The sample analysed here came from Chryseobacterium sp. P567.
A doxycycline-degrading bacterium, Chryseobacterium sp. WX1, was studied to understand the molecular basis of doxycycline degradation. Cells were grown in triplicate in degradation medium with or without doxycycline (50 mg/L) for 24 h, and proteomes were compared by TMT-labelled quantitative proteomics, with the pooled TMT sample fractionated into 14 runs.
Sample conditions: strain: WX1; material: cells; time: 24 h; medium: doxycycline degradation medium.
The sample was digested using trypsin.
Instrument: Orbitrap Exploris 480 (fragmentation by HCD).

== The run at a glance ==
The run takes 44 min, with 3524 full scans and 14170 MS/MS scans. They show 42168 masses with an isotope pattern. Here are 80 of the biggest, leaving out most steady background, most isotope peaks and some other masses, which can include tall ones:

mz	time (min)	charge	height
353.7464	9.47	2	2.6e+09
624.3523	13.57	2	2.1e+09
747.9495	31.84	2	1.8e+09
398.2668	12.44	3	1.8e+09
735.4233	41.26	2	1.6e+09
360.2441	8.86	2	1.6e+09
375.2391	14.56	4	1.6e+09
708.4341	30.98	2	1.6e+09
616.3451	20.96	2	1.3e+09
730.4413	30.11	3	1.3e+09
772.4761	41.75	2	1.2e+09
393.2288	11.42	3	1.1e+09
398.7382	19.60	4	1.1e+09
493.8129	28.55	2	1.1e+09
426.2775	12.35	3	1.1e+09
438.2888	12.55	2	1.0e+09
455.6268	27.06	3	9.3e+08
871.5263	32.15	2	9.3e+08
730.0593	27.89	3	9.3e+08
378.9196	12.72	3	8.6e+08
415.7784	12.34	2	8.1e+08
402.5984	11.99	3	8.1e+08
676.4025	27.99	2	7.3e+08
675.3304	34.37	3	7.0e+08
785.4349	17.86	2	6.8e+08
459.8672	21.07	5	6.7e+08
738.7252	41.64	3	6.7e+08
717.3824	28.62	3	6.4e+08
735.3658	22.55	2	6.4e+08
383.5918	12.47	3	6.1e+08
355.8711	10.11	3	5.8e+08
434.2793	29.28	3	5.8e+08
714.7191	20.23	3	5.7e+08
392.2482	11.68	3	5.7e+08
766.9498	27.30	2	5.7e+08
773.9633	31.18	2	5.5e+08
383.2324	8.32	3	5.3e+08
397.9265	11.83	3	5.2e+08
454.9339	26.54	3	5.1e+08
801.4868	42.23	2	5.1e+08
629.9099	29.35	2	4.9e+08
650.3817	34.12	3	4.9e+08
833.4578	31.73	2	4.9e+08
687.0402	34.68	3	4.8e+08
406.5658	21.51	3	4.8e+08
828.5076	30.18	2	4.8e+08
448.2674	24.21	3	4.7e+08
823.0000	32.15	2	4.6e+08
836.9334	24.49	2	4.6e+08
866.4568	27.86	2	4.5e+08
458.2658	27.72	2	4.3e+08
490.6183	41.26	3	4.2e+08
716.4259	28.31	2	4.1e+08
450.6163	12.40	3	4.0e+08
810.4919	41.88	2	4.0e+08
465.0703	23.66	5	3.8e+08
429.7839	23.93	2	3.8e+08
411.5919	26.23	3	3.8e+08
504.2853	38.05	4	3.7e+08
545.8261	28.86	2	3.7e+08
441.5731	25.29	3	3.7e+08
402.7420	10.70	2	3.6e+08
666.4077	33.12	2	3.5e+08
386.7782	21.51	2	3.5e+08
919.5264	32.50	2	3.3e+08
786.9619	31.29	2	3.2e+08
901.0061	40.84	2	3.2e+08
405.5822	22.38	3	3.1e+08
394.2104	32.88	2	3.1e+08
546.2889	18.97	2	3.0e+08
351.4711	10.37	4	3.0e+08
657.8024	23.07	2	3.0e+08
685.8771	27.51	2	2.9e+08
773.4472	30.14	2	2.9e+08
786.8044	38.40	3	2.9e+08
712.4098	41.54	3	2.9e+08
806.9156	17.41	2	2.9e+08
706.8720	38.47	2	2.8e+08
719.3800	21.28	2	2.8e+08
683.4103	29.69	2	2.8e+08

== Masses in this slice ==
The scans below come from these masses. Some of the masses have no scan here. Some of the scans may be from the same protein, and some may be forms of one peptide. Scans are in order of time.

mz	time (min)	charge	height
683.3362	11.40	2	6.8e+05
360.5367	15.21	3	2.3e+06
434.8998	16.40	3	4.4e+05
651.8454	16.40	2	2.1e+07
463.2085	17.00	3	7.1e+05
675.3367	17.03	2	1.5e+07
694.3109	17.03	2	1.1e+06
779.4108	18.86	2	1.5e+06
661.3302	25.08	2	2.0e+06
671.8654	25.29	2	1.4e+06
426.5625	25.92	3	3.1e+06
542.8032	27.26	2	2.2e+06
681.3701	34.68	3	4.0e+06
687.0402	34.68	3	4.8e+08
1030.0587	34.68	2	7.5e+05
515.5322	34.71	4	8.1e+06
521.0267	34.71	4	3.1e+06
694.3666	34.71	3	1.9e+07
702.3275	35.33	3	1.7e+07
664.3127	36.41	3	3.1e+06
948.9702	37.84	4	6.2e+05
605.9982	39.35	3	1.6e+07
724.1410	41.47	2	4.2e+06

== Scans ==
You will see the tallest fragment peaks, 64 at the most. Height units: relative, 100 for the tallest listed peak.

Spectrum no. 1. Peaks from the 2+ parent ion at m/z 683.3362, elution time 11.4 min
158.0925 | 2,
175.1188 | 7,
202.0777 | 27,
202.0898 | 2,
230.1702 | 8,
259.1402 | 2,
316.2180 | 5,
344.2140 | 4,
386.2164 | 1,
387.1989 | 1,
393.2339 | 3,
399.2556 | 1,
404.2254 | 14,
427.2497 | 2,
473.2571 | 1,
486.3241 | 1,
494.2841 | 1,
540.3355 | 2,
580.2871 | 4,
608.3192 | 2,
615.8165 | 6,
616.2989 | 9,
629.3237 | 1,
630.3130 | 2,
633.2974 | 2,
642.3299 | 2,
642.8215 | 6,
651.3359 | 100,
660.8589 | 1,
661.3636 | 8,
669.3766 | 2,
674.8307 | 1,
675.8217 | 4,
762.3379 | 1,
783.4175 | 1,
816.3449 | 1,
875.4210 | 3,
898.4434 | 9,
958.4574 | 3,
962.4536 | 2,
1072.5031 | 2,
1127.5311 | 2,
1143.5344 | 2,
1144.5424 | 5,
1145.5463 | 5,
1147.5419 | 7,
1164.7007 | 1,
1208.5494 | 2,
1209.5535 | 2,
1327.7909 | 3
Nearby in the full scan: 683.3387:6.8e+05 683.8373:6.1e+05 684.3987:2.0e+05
Candidates: {"[+229.1629]-NM[+15.9949]LENDQTR": "99%"}
Source protein: Type VI secretion system contractile sheath small subunit (EU348_16565, A0A411DQP1, Chryseobacterium indologenes)
Identified fragments:
158.0925 → y1-NH3
175.1188 → y1
230.1702 → cleaved tag
259.1402 → y2-NH3
316.2180 → a1
344.2140 → b1
386.2164 → y3-H2O
387.1989 → y3-NH3
404.2254 → y3
427.2497 → b2-CH4SO
540.3355 → b3-CH4SO
633.2974 → y5
651.3359 → prec-CH4SO(2+)
669.3766 → b4-CH4SO
762.3379 → y6
783.4175 → b5-CH4SO
875.4210 → y7
898.4434 → b6-CH4SO
958.4574 → y8-CH4SO
962.4536 → b6
1072.5031 → b7-H2O

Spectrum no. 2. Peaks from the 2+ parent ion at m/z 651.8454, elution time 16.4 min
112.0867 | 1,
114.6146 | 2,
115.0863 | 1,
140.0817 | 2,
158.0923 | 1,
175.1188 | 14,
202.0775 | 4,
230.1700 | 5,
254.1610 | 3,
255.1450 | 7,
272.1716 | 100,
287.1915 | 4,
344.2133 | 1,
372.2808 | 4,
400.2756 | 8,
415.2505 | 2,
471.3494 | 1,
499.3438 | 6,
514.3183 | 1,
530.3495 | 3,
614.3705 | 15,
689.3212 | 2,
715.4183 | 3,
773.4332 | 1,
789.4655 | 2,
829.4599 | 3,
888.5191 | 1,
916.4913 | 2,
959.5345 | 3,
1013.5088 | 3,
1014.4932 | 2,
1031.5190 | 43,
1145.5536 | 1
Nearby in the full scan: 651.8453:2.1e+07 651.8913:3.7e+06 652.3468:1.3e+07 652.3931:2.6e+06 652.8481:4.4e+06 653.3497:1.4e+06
Candidates: {"[+229.1629]-GIVDTNSDPR": "99%"}
Source protein: Small ribosomal subunit protein uS2 (rpsB, A0A411DHX8, Chryseobacterium indologenes)
Identified fragments:
112.0867 → immonium R-NH3
158.0923 → y1-NH3
175.1188 → y1
230.1700 → cleaved tag
254.1610 → y2-H2O
255.1450 → y2-NH3
272.1716 → y2
287.1915 → b1
372.2808 → a2
400.2756 → b2
471.3494 → a3
499.3438 → b3
614.3705 → b4
689.3212 → y6
715.4183 → b5
829.4599 → b6
916.4913 → b7
1013.5088 → b8-H2O
1014.4932 → b8-NH3
1031.5190 → b8

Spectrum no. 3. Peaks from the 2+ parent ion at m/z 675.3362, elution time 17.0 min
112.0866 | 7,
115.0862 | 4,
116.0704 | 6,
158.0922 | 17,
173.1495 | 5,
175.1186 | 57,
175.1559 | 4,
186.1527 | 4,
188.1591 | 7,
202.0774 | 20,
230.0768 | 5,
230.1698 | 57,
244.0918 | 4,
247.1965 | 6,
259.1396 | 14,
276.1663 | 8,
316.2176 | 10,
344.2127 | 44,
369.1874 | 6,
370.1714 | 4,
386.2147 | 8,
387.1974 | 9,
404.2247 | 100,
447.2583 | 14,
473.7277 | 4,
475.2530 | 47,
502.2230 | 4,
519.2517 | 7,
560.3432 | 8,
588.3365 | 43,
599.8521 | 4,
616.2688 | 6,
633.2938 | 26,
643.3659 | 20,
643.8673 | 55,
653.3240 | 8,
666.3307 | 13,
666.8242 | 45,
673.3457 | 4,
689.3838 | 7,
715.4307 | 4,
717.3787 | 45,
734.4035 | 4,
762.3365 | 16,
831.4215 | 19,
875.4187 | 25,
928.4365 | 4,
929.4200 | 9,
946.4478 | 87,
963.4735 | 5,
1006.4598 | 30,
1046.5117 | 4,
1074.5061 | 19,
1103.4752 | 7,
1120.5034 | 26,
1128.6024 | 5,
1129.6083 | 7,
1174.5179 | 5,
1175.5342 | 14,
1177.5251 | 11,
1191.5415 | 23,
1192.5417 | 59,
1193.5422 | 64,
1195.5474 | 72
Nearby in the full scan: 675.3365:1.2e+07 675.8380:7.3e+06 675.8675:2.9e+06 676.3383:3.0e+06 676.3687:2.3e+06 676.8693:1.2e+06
Against scan 1, this peptide measures about 16.00 Da lighter. Shared peaks include scan 1's b1, y1, y3, y5, y6 and y7. Shifted by that mass: that scan's b6 to 946.4478.
Candidates: {"[+229.1629]-NMLENDQTR": "99%"}
Source protein: Type VI secretion system contractile sheath small subunit (EU348_16565, A0A411DQP1, Chryseobacterium indologenes)
Identified fragments:
112.0866 → immonium R-NH3
158.0922 → y1-NH3
175.1186 → y1
230.0768 → int. ND
230.1698 → cleaved tag
244.0918 → int. EN
259.1396 → y2-NH3
276.1663 → y2
316.2176 → a1
344.2127 → b1
386.2147 → y3-H2O
387.1974 → y3-NH3
404.2247 → y3
447.2583 → a2
475.2530 → b2
502.2230 → y4-NH3
519.2517 → y4
560.3432 → a3
588.3365 → b3
616.2688 → y5-NH3
633.2938 → y5
666.3307 → prec-H2O(2+)
666.8242 → prec-NH3(2+)
689.3838 → a4
717.3787 → b4
762.3365 → y6
831.4215 → b5
875.4187 → y7
928.4365 → b6-H2O
929.4200 → b6-NH3
946.4478 → b6
1006.4598 → y8
1046.5117 → a7
1074.5061 → b7

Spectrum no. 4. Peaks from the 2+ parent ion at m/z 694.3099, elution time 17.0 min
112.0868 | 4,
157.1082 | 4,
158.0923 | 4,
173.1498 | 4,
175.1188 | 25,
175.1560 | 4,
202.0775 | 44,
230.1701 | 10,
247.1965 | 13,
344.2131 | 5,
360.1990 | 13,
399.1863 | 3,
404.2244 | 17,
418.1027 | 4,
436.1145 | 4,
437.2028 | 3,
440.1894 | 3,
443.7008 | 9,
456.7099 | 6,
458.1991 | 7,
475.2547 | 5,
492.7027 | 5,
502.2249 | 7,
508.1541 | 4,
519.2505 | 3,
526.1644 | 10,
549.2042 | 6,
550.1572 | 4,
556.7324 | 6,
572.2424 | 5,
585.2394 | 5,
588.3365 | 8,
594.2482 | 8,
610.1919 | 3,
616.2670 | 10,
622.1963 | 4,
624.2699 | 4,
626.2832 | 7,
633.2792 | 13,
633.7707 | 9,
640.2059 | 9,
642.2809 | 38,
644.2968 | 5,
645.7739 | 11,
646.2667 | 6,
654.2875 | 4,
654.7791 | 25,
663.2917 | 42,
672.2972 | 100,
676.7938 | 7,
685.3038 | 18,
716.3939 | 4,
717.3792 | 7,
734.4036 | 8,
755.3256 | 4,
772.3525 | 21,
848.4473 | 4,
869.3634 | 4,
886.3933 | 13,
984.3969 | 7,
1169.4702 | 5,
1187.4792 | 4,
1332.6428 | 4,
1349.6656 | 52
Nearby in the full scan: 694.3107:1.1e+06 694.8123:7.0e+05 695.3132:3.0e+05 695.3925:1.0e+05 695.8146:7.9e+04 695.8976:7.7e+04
Compared with scan 3, the neutral mass is about 37.95 Da heavier. Recurring here: that scan's b1, b2, b3, y1, y3 and y4. Shifted by that mass: that scan's b4 to 755.3256, b5 to 869.3634, b6 to 984.3969.
Candidates: {"[+229.1629]-NMLENDQTR + a calcium ion in place of two protons (+37.947 Da) (site open)": "90%"}
Source protein: Type VI secretion system contractile sheath small subunit (EU348_16565, A0A411DQP1, Chryseobacterium indologenes)
Identified fragments:
112.0868 → immonium R-NH3
157.1082 → y1-H2O
158.0923 → y1-NH3
175.1188 → y1
230.1701 → cleaved tag
344.2131 → b1
404.2244 → y3
475.2547 → b2
502.2249 → y4-NH3
519.2505 → y4
588.3365 → b3
616.2670 → y5-NH3
685.3038 → prec-H2O(2+)
755.3256 → b4
869.3634 → b5
984.3969 → b6

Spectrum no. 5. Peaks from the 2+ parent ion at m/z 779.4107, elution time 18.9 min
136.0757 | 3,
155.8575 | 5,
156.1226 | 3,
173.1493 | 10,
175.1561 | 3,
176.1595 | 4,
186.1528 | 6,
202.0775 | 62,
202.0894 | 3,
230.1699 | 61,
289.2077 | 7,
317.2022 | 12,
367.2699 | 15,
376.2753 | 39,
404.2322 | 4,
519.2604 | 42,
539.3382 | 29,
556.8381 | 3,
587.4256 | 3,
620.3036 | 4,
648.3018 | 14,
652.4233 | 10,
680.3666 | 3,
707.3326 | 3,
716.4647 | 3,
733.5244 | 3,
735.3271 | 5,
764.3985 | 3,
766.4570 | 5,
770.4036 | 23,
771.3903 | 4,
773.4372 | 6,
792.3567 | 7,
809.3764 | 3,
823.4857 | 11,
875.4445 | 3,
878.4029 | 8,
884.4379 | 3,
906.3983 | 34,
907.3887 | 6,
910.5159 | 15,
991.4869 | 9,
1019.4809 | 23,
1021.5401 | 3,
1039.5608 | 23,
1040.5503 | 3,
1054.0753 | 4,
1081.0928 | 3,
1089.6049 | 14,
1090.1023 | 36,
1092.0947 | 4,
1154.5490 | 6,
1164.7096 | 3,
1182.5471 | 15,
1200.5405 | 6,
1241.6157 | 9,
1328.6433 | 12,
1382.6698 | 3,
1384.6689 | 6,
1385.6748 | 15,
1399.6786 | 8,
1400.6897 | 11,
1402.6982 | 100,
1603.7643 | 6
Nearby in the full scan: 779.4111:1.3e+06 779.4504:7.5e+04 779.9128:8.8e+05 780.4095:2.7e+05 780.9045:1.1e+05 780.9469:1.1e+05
Candidates: {"[+229.1629]-SSDESGNIYK[+229.1629]": "99%"}
Source protein: DUF5689 domain-containing protein (EU348_17615, A0A411DR90, Chryseobacterium indologenes)
Identified fragments:
136.0757 → immonium Y
230.1699 → cleaved tag
289.2077 → a1
317.2022 → b1
376.2753 → y1
404.2322 → b2
519.2604 → b3
539.3382 → y2
620.3036 → a4
648.3018 → b4
652.4233 → y3
735.3271 → b5
766.4570 → y4
770.4036 → prec-H2O(2+)
792.3567 → b6
823.4857 → y5
878.4029 → a7
906.3983 → b7
910.5159 → y6
991.4869 → a8
1019.4809 → b8
1021.5401 → y7-H2O
1039.5608 → y7
1154.5490 → a9
1182.5471 → b9
1241.6157 → y9

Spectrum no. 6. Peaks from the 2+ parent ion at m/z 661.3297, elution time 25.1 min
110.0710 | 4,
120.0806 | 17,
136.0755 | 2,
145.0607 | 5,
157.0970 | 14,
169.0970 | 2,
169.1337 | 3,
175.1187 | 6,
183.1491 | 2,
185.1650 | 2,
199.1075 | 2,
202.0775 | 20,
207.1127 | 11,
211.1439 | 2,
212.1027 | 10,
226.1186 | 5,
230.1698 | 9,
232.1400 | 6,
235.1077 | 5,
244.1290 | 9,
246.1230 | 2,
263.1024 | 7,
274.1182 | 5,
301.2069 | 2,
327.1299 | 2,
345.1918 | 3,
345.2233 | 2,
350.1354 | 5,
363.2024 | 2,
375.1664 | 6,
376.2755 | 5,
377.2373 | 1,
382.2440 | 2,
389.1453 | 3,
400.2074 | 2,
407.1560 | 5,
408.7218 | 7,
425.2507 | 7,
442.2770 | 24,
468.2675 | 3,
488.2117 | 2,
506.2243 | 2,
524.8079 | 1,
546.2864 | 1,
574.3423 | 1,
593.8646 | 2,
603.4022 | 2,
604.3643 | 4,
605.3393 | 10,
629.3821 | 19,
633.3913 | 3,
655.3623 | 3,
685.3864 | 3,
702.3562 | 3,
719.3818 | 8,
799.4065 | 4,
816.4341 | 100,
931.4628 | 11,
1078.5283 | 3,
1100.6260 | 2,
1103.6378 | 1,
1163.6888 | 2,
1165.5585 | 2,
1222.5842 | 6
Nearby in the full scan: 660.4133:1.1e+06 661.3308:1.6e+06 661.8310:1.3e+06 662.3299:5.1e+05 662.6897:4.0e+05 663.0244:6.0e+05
Candidates: {"VGSFDPNYPIGR": "99%"}
Source protein: DUF5689 domain-containing protein (EU348_17615, A0A411DR90, Chryseobacterium indologenes)
Identified fragments:
120.0806 → immonium F
136.0755 → immonium Y
145.0607 → int. GS
157.0970 → b2
175.1187 → y1
183.1491 → int. PI-CO
207.1127 → int. SF-CO
211.1439 → int. PI
212.1027 → int. PN
226.1186 → b3-H2O
232.1400 → y2
235.1077 → int. SF
244.1290 → b3
263.1024 → int. FD
327.1299 → int. DPN
345.2233 → y3
350.1354 → int. SFD
375.1664 → int. PNY
400.2074 → y7-NH3(2+)
407.1560 → int. GSFD
408.7218 → y7(2+)
425.2507 → y4-NH3
442.2770 → y4
488.2117 → b5-H2O
506.2243 → b5
605.3393 → y5
702.3562 → y6-NH3
719.3818 → y6
799.4065 → y7-NH3
816.4341 → y7
931.4628 → y8
1078.5283 → y9
1165.5585 → y10
1222.5842 → y11

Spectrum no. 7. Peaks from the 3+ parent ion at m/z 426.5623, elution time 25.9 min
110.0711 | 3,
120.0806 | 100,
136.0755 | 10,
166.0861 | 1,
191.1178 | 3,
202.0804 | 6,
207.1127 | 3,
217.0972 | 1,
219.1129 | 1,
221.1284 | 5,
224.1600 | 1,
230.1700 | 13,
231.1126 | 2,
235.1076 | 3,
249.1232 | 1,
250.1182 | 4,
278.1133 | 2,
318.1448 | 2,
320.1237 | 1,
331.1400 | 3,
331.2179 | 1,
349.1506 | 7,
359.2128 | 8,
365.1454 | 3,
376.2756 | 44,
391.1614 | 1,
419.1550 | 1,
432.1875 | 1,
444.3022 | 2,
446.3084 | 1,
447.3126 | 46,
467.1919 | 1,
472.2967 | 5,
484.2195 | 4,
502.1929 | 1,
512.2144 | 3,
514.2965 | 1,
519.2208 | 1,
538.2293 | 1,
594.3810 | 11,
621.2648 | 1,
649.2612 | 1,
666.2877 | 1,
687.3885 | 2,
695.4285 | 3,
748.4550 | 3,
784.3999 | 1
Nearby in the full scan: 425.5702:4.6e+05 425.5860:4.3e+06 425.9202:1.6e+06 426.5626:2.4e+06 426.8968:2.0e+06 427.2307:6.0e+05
Candidates: {"FSNYATFAK[+229.1629]": "99%"}
Source protein: DUF5689 domain-containing protein (EU348_17615, A0A411DR90, Chryseobacterium indologenes)
Identified fragments:
120.0806 → immonium F
136.0755 → immonium Y
191.1178 → int. FA-CO
202.0804 → int. SN
207.1127 → a2
217.0972 → b2-H2O
219.1129 → int. FA
221.1284 → int. TF-CO
224.1600 → y2(2+)
230.1700 → cleaved tag
231.1126 → int. TF-H2O
235.1076 → b2
249.1232 → int. TF
250.1182 → int. NY-CO
278.1133 → int. NY
331.1400 → b3-H2O
349.1506 → b3
365.1454 → int. SNY
376.2756 → y1
447.3126 → y2
484.2195 → a4
512.2144 → b4
594.3810 → y3
666.2877 → b6-H2O
695.4285 → y4
748.4550 → y5-H2O

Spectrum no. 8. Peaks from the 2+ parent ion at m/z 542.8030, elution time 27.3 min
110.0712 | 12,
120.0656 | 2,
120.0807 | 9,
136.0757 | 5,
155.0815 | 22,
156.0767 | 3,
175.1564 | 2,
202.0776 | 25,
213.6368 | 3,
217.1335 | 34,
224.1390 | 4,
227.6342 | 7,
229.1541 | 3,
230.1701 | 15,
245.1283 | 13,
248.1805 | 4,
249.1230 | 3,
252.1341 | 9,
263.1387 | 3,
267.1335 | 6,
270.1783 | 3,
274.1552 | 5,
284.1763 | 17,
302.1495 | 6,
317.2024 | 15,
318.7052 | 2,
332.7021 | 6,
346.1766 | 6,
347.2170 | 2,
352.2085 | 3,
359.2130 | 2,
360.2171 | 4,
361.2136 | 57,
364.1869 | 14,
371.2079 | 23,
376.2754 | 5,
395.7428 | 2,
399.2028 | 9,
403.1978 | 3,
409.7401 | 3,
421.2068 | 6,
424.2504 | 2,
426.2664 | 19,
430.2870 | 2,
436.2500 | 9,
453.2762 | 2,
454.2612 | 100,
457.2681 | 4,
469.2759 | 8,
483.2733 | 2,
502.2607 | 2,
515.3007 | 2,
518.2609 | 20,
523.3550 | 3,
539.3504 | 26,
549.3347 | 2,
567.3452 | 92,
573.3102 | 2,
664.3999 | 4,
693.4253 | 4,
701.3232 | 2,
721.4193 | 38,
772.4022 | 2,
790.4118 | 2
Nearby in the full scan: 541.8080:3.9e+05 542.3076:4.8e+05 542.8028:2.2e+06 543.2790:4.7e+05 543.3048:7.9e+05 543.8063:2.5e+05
Candidates: {"[+229.1629]-SHLPGPFT": "99%"}
Source protein: Threonylcarbamoyl-AMP synthase (EG352_04890, A0A1Z3W133, Chryseobacterium indologenes)
Identified fragments:
110.0712 → immonium H
120.0656 → y1
120.0807 → immonium F
155.0815 → int. PG
217.1335 → int. PF-CO
230.1701 → cleaved tag
245.1283 → int. PF
249.1230 → y2-H2O
252.1341 → int. PGP
267.1335 → y2
302.1495 → int. GPF
317.2024 → b1
332.7021 → b4(2+)
346.1766 → y3-H2O
352.2085 → b5-H2O(2+)
361.2136 → b5(2+)
364.1869 → y3
399.2028 → int. PGPF
403.1978 → y4-H2O
409.7401 → b6(2+)
421.2068 → y4
426.2664 → a2
436.2500 → b2-H2O
454.2612 → b2
483.2733 → b7(2+)
518.2609 → y5
539.3504 → a3
549.3347 → b3-H2O
567.3452 → b3
664.3999 → b4
693.4253 → a5
721.4193 → b5

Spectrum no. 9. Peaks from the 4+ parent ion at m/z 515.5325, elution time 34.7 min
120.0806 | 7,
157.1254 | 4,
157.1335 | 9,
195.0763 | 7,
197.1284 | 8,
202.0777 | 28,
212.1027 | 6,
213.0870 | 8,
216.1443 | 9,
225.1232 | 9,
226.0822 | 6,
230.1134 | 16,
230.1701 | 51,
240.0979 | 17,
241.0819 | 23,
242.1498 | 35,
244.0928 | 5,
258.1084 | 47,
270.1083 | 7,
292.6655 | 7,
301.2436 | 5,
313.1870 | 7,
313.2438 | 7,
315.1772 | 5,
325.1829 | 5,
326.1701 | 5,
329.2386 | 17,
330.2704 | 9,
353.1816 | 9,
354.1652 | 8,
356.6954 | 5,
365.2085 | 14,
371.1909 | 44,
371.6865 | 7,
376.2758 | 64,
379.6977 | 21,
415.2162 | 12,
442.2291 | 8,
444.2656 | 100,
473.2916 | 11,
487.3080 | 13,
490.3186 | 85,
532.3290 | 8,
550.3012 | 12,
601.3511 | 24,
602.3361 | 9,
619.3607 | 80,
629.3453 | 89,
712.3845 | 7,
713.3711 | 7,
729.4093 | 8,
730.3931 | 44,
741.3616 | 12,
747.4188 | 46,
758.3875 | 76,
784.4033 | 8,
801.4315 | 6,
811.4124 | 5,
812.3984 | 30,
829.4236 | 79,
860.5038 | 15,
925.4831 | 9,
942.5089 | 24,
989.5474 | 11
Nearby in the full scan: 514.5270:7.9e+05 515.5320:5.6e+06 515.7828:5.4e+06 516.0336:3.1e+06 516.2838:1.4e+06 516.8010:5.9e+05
Candidates: {"[+229.1629]-VDANEAIQEIQENK[+229.1629]": "99%"}
Source protein: Type VI secretion system contractile sheath small subunit (EU348_16565, A0A411DQP1, Chryseobacterium indologenes)
Identified fragments:
226.0822 → int. NE-H2O
230.1134 → int. QE-CO
230.1701 → cleaved tag
240.0979 → int. QE-H2O
242.1498 → int. IQ
244.0928 → int. NE
258.1084 → int. QE
301.2436 → a1
313.1870 → int. AIQ
329.2386 → b1
353.1816 → int. IQE-H2O
365.2085 → y4-H2O(2+)
371.1909 → int. IQE
376.2758 → y1
442.2291 → int. EAIQ
444.2656 → b2
473.2916 → y2-NH3
487.3080 → a3
490.3186 → y2
550.3012 → y7-H2O(2+)
601.3511 → y3-H2O
602.3361 → y3-NH3
619.3607 → y3
629.3453 → b4
729.4093 → y4-H2O
730.3931 → y4-NH3
741.3616 → b5-NH3
747.4188 → y4
758.3875 → b5
801.4315 → a6
811.4124 → b6-H2O
812.3984 → b6-NH3
829.4236 → b6
860.5038 → y5
925.4831 → b7-NH3
942.5089 → b7
989.5474 → y6

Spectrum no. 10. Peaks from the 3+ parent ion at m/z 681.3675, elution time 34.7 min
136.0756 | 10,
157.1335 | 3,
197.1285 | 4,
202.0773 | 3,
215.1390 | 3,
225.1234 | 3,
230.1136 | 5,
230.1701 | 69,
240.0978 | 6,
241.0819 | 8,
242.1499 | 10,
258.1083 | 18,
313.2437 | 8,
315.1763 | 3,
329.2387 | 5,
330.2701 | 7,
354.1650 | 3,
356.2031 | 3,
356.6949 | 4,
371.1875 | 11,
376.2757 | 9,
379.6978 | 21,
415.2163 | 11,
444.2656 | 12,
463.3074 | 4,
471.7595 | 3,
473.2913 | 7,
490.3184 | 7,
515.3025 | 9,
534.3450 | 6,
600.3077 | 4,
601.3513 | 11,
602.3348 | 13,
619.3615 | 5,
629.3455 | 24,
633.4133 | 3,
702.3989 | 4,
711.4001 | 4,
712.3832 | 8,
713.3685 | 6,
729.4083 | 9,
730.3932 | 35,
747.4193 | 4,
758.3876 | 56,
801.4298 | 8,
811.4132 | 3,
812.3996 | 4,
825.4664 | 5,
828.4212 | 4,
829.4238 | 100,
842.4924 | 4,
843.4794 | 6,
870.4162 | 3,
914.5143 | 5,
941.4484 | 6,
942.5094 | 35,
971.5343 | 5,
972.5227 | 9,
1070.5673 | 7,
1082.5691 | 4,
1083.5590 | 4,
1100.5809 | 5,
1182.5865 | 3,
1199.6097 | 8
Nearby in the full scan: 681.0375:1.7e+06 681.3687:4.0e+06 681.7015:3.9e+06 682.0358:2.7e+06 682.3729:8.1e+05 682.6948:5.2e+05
Candidates: unknown

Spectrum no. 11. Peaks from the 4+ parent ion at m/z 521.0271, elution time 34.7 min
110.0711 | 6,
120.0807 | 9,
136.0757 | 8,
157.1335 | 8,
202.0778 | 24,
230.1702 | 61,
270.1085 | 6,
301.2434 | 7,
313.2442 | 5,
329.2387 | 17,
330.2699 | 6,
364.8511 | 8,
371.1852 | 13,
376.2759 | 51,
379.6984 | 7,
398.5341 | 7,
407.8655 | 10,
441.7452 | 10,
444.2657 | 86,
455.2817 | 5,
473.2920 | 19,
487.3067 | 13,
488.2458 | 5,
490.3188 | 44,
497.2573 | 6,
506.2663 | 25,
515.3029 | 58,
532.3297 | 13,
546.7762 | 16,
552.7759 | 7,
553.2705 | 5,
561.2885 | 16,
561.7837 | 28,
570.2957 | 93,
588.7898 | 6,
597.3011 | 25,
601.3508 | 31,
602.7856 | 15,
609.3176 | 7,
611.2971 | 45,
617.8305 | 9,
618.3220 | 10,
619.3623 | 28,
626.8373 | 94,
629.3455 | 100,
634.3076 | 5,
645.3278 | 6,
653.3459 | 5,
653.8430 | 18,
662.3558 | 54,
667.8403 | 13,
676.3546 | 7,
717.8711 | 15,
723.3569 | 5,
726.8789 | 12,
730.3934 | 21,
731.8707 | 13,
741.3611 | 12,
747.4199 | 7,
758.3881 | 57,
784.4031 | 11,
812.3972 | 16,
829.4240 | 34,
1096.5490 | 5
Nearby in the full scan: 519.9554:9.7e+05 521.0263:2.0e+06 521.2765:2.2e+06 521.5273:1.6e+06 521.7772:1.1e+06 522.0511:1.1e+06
Against scan 9, the neutral mass is about 21.98 Da heavier. Recurring here: scan 9's b2, b4, b5, b6, y1, y2, y3 and y4.
Candidates: {"[+229.1629]-VDANEAIQEIQENK[+229.1629] with a sodium ion in place of a proton (+21.982 Da) (unlocalised)": "90%"}
Source protein: Type VI secretion system contractile sheath small subunit (EU348_16565, A0A411DQP1, Chryseobacterium indologenes)
Identified fragments:
230.1702 → cleaved tag
301.2434 → a1
329.2387 → b1
376.2759 → y1
444.2657 → b2
473.2920 → y2-NH3
487.3067 → a3
490.3188 → y2
497.2573 → y6-H2O(2+)
506.2663 → y6(2+)
515.3029 → b3
561.2885 → y7-H2O(2+)
561.7837 → y7-NH3(2+)
570.2957 → y7(2+)
601.3508 → y3-H2O
617.8305 → y8-H2O(2+)
618.3220 → y8-NH3(2+)
619.3623 → y3
626.8373 → y8(2+)
629.3455 → b4
653.3459 → y9-H2O(2+)
653.8430 → y9-NH3(2+)
662.3558 → y9(2+)
717.8711 → y10-H2O(2+)
726.8789 → y10(2+)
730.3934 → y4-NH3
741.3611 → b5-NH3
747.4199 → y4
758.3881 → b5
812.3972 → b6-NH3
829.4240 → b6

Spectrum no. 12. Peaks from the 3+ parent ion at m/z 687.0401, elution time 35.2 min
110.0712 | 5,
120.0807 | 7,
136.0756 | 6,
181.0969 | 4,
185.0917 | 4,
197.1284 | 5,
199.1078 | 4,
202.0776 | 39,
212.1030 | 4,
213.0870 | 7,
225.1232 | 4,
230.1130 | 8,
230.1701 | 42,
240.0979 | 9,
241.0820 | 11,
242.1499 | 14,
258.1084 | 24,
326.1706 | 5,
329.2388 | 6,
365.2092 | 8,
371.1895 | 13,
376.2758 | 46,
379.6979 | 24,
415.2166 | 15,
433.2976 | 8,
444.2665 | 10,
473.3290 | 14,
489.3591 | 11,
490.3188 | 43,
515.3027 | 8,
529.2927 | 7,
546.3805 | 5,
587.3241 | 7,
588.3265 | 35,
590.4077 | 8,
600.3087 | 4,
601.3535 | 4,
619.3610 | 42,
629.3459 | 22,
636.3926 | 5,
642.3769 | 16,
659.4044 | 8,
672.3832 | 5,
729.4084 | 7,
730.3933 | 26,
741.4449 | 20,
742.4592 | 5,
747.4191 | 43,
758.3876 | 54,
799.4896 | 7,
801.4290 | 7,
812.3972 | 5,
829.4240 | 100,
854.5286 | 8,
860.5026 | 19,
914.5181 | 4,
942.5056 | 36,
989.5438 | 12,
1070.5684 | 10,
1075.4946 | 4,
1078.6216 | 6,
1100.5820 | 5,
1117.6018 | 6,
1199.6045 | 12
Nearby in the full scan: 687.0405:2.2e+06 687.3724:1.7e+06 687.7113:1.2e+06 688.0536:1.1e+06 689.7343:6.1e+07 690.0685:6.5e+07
Same neutral mass as scan 9, at another charge. The peaks in common include scan 9's b6, b7, y1, y2, y3, y4, y5 and y6.
Candidates: {"[+229.1629]-VDANEAIQEIQENK[+229.1629]": "99%"}
Source protein: Type VI secretion system contractile sheath small subunit (EU348_16565, A0A411DQP1, Chryseobacterium indologenes)
Identified fragments:
230.1130 → int. QE-CO
230.1701 → cleaved tag
240.0979 → int. QE-H2O
242.1499 → int. IQ
258.1084 → int. QE
329.2388 → b1
365.2092 → y4-H2O(2+)
371.1895 → int. IQE
376.2758 → y1
444.2665 → b2
490.3188 → y2
515.3027 → b3
601.3535 → y3-H2O
619.3610 → y3
629.3459 → b4
729.4084 → y4-H2O
730.3933 → y4-NH3
747.4191 → y4
758.3876 → b5
801.4290 → a6
812.3972 → b6-NH3
829.4240 → b6
860.5026 → y5
914.5181 → a7
942.5056 → b7
989.5438 → y6
1070.5684 → b8
1100.5820 → y7-NH3
1117.6018 → y7
1199.6045 → b9

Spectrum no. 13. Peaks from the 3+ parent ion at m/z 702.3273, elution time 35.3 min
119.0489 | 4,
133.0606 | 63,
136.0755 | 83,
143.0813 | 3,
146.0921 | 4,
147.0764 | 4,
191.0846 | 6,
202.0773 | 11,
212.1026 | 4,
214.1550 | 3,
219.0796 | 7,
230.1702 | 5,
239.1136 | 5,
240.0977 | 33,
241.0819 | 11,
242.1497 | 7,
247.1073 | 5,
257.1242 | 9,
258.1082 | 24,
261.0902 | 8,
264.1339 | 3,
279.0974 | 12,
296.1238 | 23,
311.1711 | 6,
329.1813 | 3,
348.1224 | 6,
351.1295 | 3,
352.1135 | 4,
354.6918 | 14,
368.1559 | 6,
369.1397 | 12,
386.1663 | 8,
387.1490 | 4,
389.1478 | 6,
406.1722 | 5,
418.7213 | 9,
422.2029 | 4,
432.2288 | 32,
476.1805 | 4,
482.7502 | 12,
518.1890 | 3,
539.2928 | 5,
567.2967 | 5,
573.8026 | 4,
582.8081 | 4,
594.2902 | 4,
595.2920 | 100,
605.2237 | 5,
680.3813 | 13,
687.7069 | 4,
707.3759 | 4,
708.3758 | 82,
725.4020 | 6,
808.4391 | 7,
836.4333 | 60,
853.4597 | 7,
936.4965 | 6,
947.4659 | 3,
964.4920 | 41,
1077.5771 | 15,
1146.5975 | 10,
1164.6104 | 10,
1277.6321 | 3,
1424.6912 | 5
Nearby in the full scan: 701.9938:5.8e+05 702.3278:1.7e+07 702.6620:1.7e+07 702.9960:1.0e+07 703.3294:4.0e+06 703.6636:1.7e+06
Candidates: {"[+229.1629]-SDYLQQLSMEQEQYN": "99%"}
Source protein: Type VI secretion system contractile sheath small subunit (EU348_16565, A0A411DQP1, Chryseobacterium indologenes)
Identified fragments:
133.0606 → y1
136.0755 → immonium Y
191.0846 → int. SM-CO
214.1550 → int. LQ-CO
219.0796 → int. SM
230.1702 → cleaved tag
240.0977 → int. EQ-H2O
242.1497 → int. LQ
257.1242 → int. QQ
258.1082 → int. EQ
261.0902 → int. ME
279.0974 → y2-NH3
296.1238 → y2
311.1711 → int. QLS-H2O
329.1813 → int. QLS
348.1224 → int. SME
368.1559 → int. QEQ-H2O
369.1397 → int. EQE-H2O
386.1663 → int. QEQ
387.1490 → int. EQE
389.1478 → int. MEQ
406.1722 → y3-H2O
432.2288 → b2
476.1805 → int. SMEQ
518.1890 → int. MEQE
567.2967 → a3
595.2920 → b3
680.3813 → a4
708.3758 → b4
808.4391 → a5
836.4333 → b5
936.4965 → a6
947.4659 → b6-NH3
964.4920 → b6
1077.5771 → b7
1146.5975 → b8-H2O
1164.6104 → b8
1277.6321 → b9-H2O
1424.6912 → b10

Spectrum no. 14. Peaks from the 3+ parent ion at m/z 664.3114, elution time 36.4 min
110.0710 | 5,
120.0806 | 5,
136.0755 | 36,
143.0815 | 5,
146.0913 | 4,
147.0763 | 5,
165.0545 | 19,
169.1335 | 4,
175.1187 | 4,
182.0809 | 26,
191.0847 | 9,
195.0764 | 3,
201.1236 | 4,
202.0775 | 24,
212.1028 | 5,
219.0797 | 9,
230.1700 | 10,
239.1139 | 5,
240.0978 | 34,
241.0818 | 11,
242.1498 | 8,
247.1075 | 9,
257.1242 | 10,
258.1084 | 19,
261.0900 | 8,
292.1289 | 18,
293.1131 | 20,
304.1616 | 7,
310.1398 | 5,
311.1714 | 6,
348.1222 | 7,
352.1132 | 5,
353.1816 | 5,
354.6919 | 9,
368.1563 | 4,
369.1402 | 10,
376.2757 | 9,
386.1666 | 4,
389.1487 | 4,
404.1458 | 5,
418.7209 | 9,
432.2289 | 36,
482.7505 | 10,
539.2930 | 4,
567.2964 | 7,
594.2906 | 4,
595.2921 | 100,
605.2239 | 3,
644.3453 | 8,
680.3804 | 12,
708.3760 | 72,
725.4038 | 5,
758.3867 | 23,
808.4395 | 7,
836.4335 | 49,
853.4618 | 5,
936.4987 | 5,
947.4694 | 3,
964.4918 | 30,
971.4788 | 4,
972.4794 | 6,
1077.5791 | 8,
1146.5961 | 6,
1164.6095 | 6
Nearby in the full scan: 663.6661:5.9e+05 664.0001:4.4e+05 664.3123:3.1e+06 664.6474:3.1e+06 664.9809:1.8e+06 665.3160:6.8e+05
Against scan 13, the neutral mass is about 114.05 Da lighter. Shared peaks include scan 13's b2, b3, b4, b5, b6, b7 and b8. Shifted by that mass: that scan's y2 to 182.0809 (y1 here).
Candidates: {"[+229.1629]-SDYLQQLSMEQEQY": "99%"}
Source protein: Type VI secretion system contractile sheath small subunit (EU348_16565, A0A411DQP1, Chryseobacterium indologenes)
Identified fragments:
136.0755 → immonium Y
182.0809 → y1
191.0847 → int. SM-CO
201.1236 → int. LS
219.0797 → int. SM
230.1700 → cleaved tag
240.0978 → int. EQ-H2O
242.1498 → int. LQ
257.1242 → int. QQ
258.1084 → int. EQ
261.0900 → int. ME
292.1289 → y2-H2O
293.1131 → y2-NH3
310.1398 → y2
348.1222 → int. SME
368.1563 → int. QEQ-H2O
386.1666 → int. QEQ
389.1487 → int. MEQ
432.2289 → b2
567.2964 → a3
595.2921 → b3
680.3804 → a4
708.3760 → b4
808.4395 → a5
836.4335 → b5
936.4987 → a6
947.4694 → b6-NH3
964.4918 → b6
1077.5791 → b7
1146.5961 → b8-H2O
1164.6095 → b8

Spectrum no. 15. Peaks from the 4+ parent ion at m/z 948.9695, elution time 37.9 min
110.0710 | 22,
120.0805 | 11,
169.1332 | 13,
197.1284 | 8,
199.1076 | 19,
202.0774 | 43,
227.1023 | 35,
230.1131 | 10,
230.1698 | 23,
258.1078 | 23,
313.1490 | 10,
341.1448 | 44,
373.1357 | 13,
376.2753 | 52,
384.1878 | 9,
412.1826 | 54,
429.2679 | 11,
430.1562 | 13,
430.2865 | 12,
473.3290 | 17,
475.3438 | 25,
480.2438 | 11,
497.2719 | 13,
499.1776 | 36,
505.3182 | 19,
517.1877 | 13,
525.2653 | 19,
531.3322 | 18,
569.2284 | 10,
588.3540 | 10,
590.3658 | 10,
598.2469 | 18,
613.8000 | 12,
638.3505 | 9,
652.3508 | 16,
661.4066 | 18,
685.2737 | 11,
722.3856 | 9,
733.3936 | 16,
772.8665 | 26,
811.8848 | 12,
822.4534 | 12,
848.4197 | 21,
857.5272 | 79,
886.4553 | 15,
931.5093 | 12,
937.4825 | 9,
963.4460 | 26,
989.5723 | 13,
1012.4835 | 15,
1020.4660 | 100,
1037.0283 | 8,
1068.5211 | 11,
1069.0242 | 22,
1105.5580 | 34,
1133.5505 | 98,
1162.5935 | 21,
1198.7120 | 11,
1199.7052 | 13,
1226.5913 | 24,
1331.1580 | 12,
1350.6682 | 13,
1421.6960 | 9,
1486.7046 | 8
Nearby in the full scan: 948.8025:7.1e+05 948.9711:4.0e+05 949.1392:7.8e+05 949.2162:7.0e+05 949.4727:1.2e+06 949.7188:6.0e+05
Candidates: {"[+229.1629]-SLTSDDN[+0.9840]GLPENAIITAEVHSSTPQDSFMEK[+229.1629]": "90%"}
Source protein: Protein MgtC (EG352_11150, A0AAD0YVM9, Chryseobacterium indologenes)
Identified fragments:
110.0710 → immonium H
120.0805 → immonium F
230.1698 → cleaved tag
341.1448 → int. PEN
376.2753 → y1
412.1826 → int. PENA
430.2865 → b2
505.3182 → y2
525.2653 → int. PENAI
531.3322 → b3
638.3505 → int. PENAII
733.3936 → b5
811.8848 → y12(2+)
848.4197 → b6
963.4460 → b7
1020.4660 → b8
1068.5211 → y17(2+)
1069.0242 → y17(2+) 13C
1105.5580 → a9
1133.5505 → b9

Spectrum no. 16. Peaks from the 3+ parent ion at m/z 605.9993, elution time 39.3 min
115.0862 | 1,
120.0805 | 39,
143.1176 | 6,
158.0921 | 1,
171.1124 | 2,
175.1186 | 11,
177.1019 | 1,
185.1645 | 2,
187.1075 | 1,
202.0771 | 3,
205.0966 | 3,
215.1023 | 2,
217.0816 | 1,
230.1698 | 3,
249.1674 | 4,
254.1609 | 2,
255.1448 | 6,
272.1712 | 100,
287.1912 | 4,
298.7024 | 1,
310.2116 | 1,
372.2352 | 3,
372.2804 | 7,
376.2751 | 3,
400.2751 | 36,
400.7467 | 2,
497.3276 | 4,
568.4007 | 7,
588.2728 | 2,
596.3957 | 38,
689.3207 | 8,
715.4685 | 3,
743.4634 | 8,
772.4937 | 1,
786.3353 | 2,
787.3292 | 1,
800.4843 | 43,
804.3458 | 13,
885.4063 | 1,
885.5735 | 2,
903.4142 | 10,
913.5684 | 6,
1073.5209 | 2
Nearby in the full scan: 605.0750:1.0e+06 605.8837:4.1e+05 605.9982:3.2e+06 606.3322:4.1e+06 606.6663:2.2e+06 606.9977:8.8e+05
Relative to scan 2, the neutral mass is about 513.30 Da heavier. Shared peaks include scan 2's b1, b2, y1, y2 and y6.
Candidates: {"[+229.1629]-GIPVFGIVDTNSDPR": "99%"}
Source protein: Small ribosomal subunit protein uS2 (rpsB, A0A411DHX8, Chryseobacterium indologenes)
Identified fragments:
120.0805 → immonium F
143.1176 → int. GI-CO
158.0921 → y1-NH3
171.1124 → int. GI
175.1186 → y1
177.1019 → int. FG-CO
187.1075 → int. VD-CO
205.0966 → int. FG
215.1023 → int. VD
217.0816 → int. DT
230.1698 → cleaved tag
254.1609 → y2-H2O
255.1448 → y2-NH3
272.1712 → y2
287.1912 → b1
310.2116 → int. IPV
372.2804 → a2
400.2751 → b2
497.3276 → b3
568.4007 → a4
588.2728 → y5
596.3957 → b4
689.3207 → y6
715.4685 → a5
743.4634 → b5
772.4937 → a6
786.3353 → y7-H2O
800.4843 → b6
804.3458 → y7
885.4063 → y8-H2O
885.5735 → a7
903.4142 → y8
913.5684 → b7
1073.5209 → y10

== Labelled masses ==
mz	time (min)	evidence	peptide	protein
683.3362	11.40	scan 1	[+229.1629]-NM[+15.9949]LENDQTR	Type VI secretion system contractile sheath small subunit (A0A411DQP1)
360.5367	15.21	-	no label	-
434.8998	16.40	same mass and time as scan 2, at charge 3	[+229.1629]-GIVDTNSDPR	rpsB
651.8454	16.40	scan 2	[+229.1629]-GIVDTNSDPR	rpsB
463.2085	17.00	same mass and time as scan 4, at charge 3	[+229.1629]-NMLENDQTR with a calcium ion in place of two protons (+37.947 Da) (unlocalised)	Type VI secretion system contractile sheath small subunit (A0A411DQP1)
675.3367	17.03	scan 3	[+229.1629]-NMLENDQTR	Type VI secretion system contractile sheath small subunit (A0A411DQP1)
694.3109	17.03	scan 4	[+229.1629]-NMLENDQTR, carrying a calcium ion in place of two protons (+37.947 Da) at an undetermined site	Type VI secretion system contractile sheath small subunit (A0A411DQP1)
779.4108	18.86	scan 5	[+229.1629]-SSDESGNIYK[+229.1629]	DUF5689 domain-containing protein (A0A411DR90)
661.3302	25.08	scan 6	VGSFDPNYPIGR	DUF5689 domain-containing protein (A0A411DR90)
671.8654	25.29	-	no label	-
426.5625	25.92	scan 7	FSNYATFAK[+229.1629]	DUF5689 domain-containing protein (A0A411DR90)
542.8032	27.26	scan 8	[+229.1629]-SHLPGPFT	Threonylcarbamoyl-AMP synthase (A0A1Z3W133)
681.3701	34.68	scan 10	no label	-
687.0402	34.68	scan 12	[+229.1629]-VDANEAIQEIQENK[+229.1629]	Type VI secretion system contractile sheath small subunit (A0A411DQP1)
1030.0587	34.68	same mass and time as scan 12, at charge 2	[+229.1629]-VDANEAIQEIQENK[+229.1629]	Type VI secretion system contractile sheath small subunit (A0A411DQP1)
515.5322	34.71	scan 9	[+229.1629]-VDANEAIQEIQENK[+229.1629]	Type VI secretion system contractile sheath small subunit (A0A411DQP1)
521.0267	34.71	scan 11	[+229.1629]-VDANEAIQEIQENK[+229.1629] plus a sodium ion in place of a proton (+21.982 Da), site not determined	Type VI secretion system contractile sheath small subunit (A0A411DQP1)
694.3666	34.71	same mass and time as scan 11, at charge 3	[+229.1629]-VDANEAIQEIQENK[+229.1629] and a sodium ion in place of a proton (+21.982 Da), position not fixed by the fragments	Type VI secretion system contractile sheath small subunit (A0A411DQP1)
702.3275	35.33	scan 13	[+229.1629]-SDYLQQLSMEQEQYN	Type VI secretion system contractile sheath small subunit (A0A411DQP1)
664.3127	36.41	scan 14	[+229.1629]-SDYLQQLSMEQEQY	Type VI secretion system contractile sheath small subunit (A0A411DQP1)
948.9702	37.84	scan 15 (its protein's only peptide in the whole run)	[+229.1629]-SLTSDDN[+0.9840]GLPENAIITAEVHSSTPQDSFMEK[+229.1629]	Protein MgtC (A0AAD0YVM9) (rests on one peptide)
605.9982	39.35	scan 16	[+229.1629]-GIPVFGIVDTNSDPR	rpsB
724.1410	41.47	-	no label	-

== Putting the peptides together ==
- Scans 1, 3, 4, 9, 11, 12, 13 and 14: 4 peptides of Type VI secretion system contractile sheath small subunit (EU348_16565, A0A411DQP1, Chryseobacterium indologenes). These scans cover residues 53-66, 134-148 and 162-170 of its 186 residues.
- Scans 2 and 16: 2 peptides of Small ribosomal subunit protein uS2 (rpsB, A0A411DHX8, Chryseobacterium indologenes). These scans cover residues 180-194 of its 253 residues.
- Scans 5, 6 and 7: 3 peptides of DUF5689 domain-containing protein (EU348_17615, A0A411DR90, Chryseobacterium indologenes). These scans cover residues 75-84, 136-147 and 232-240 of its 468 residues.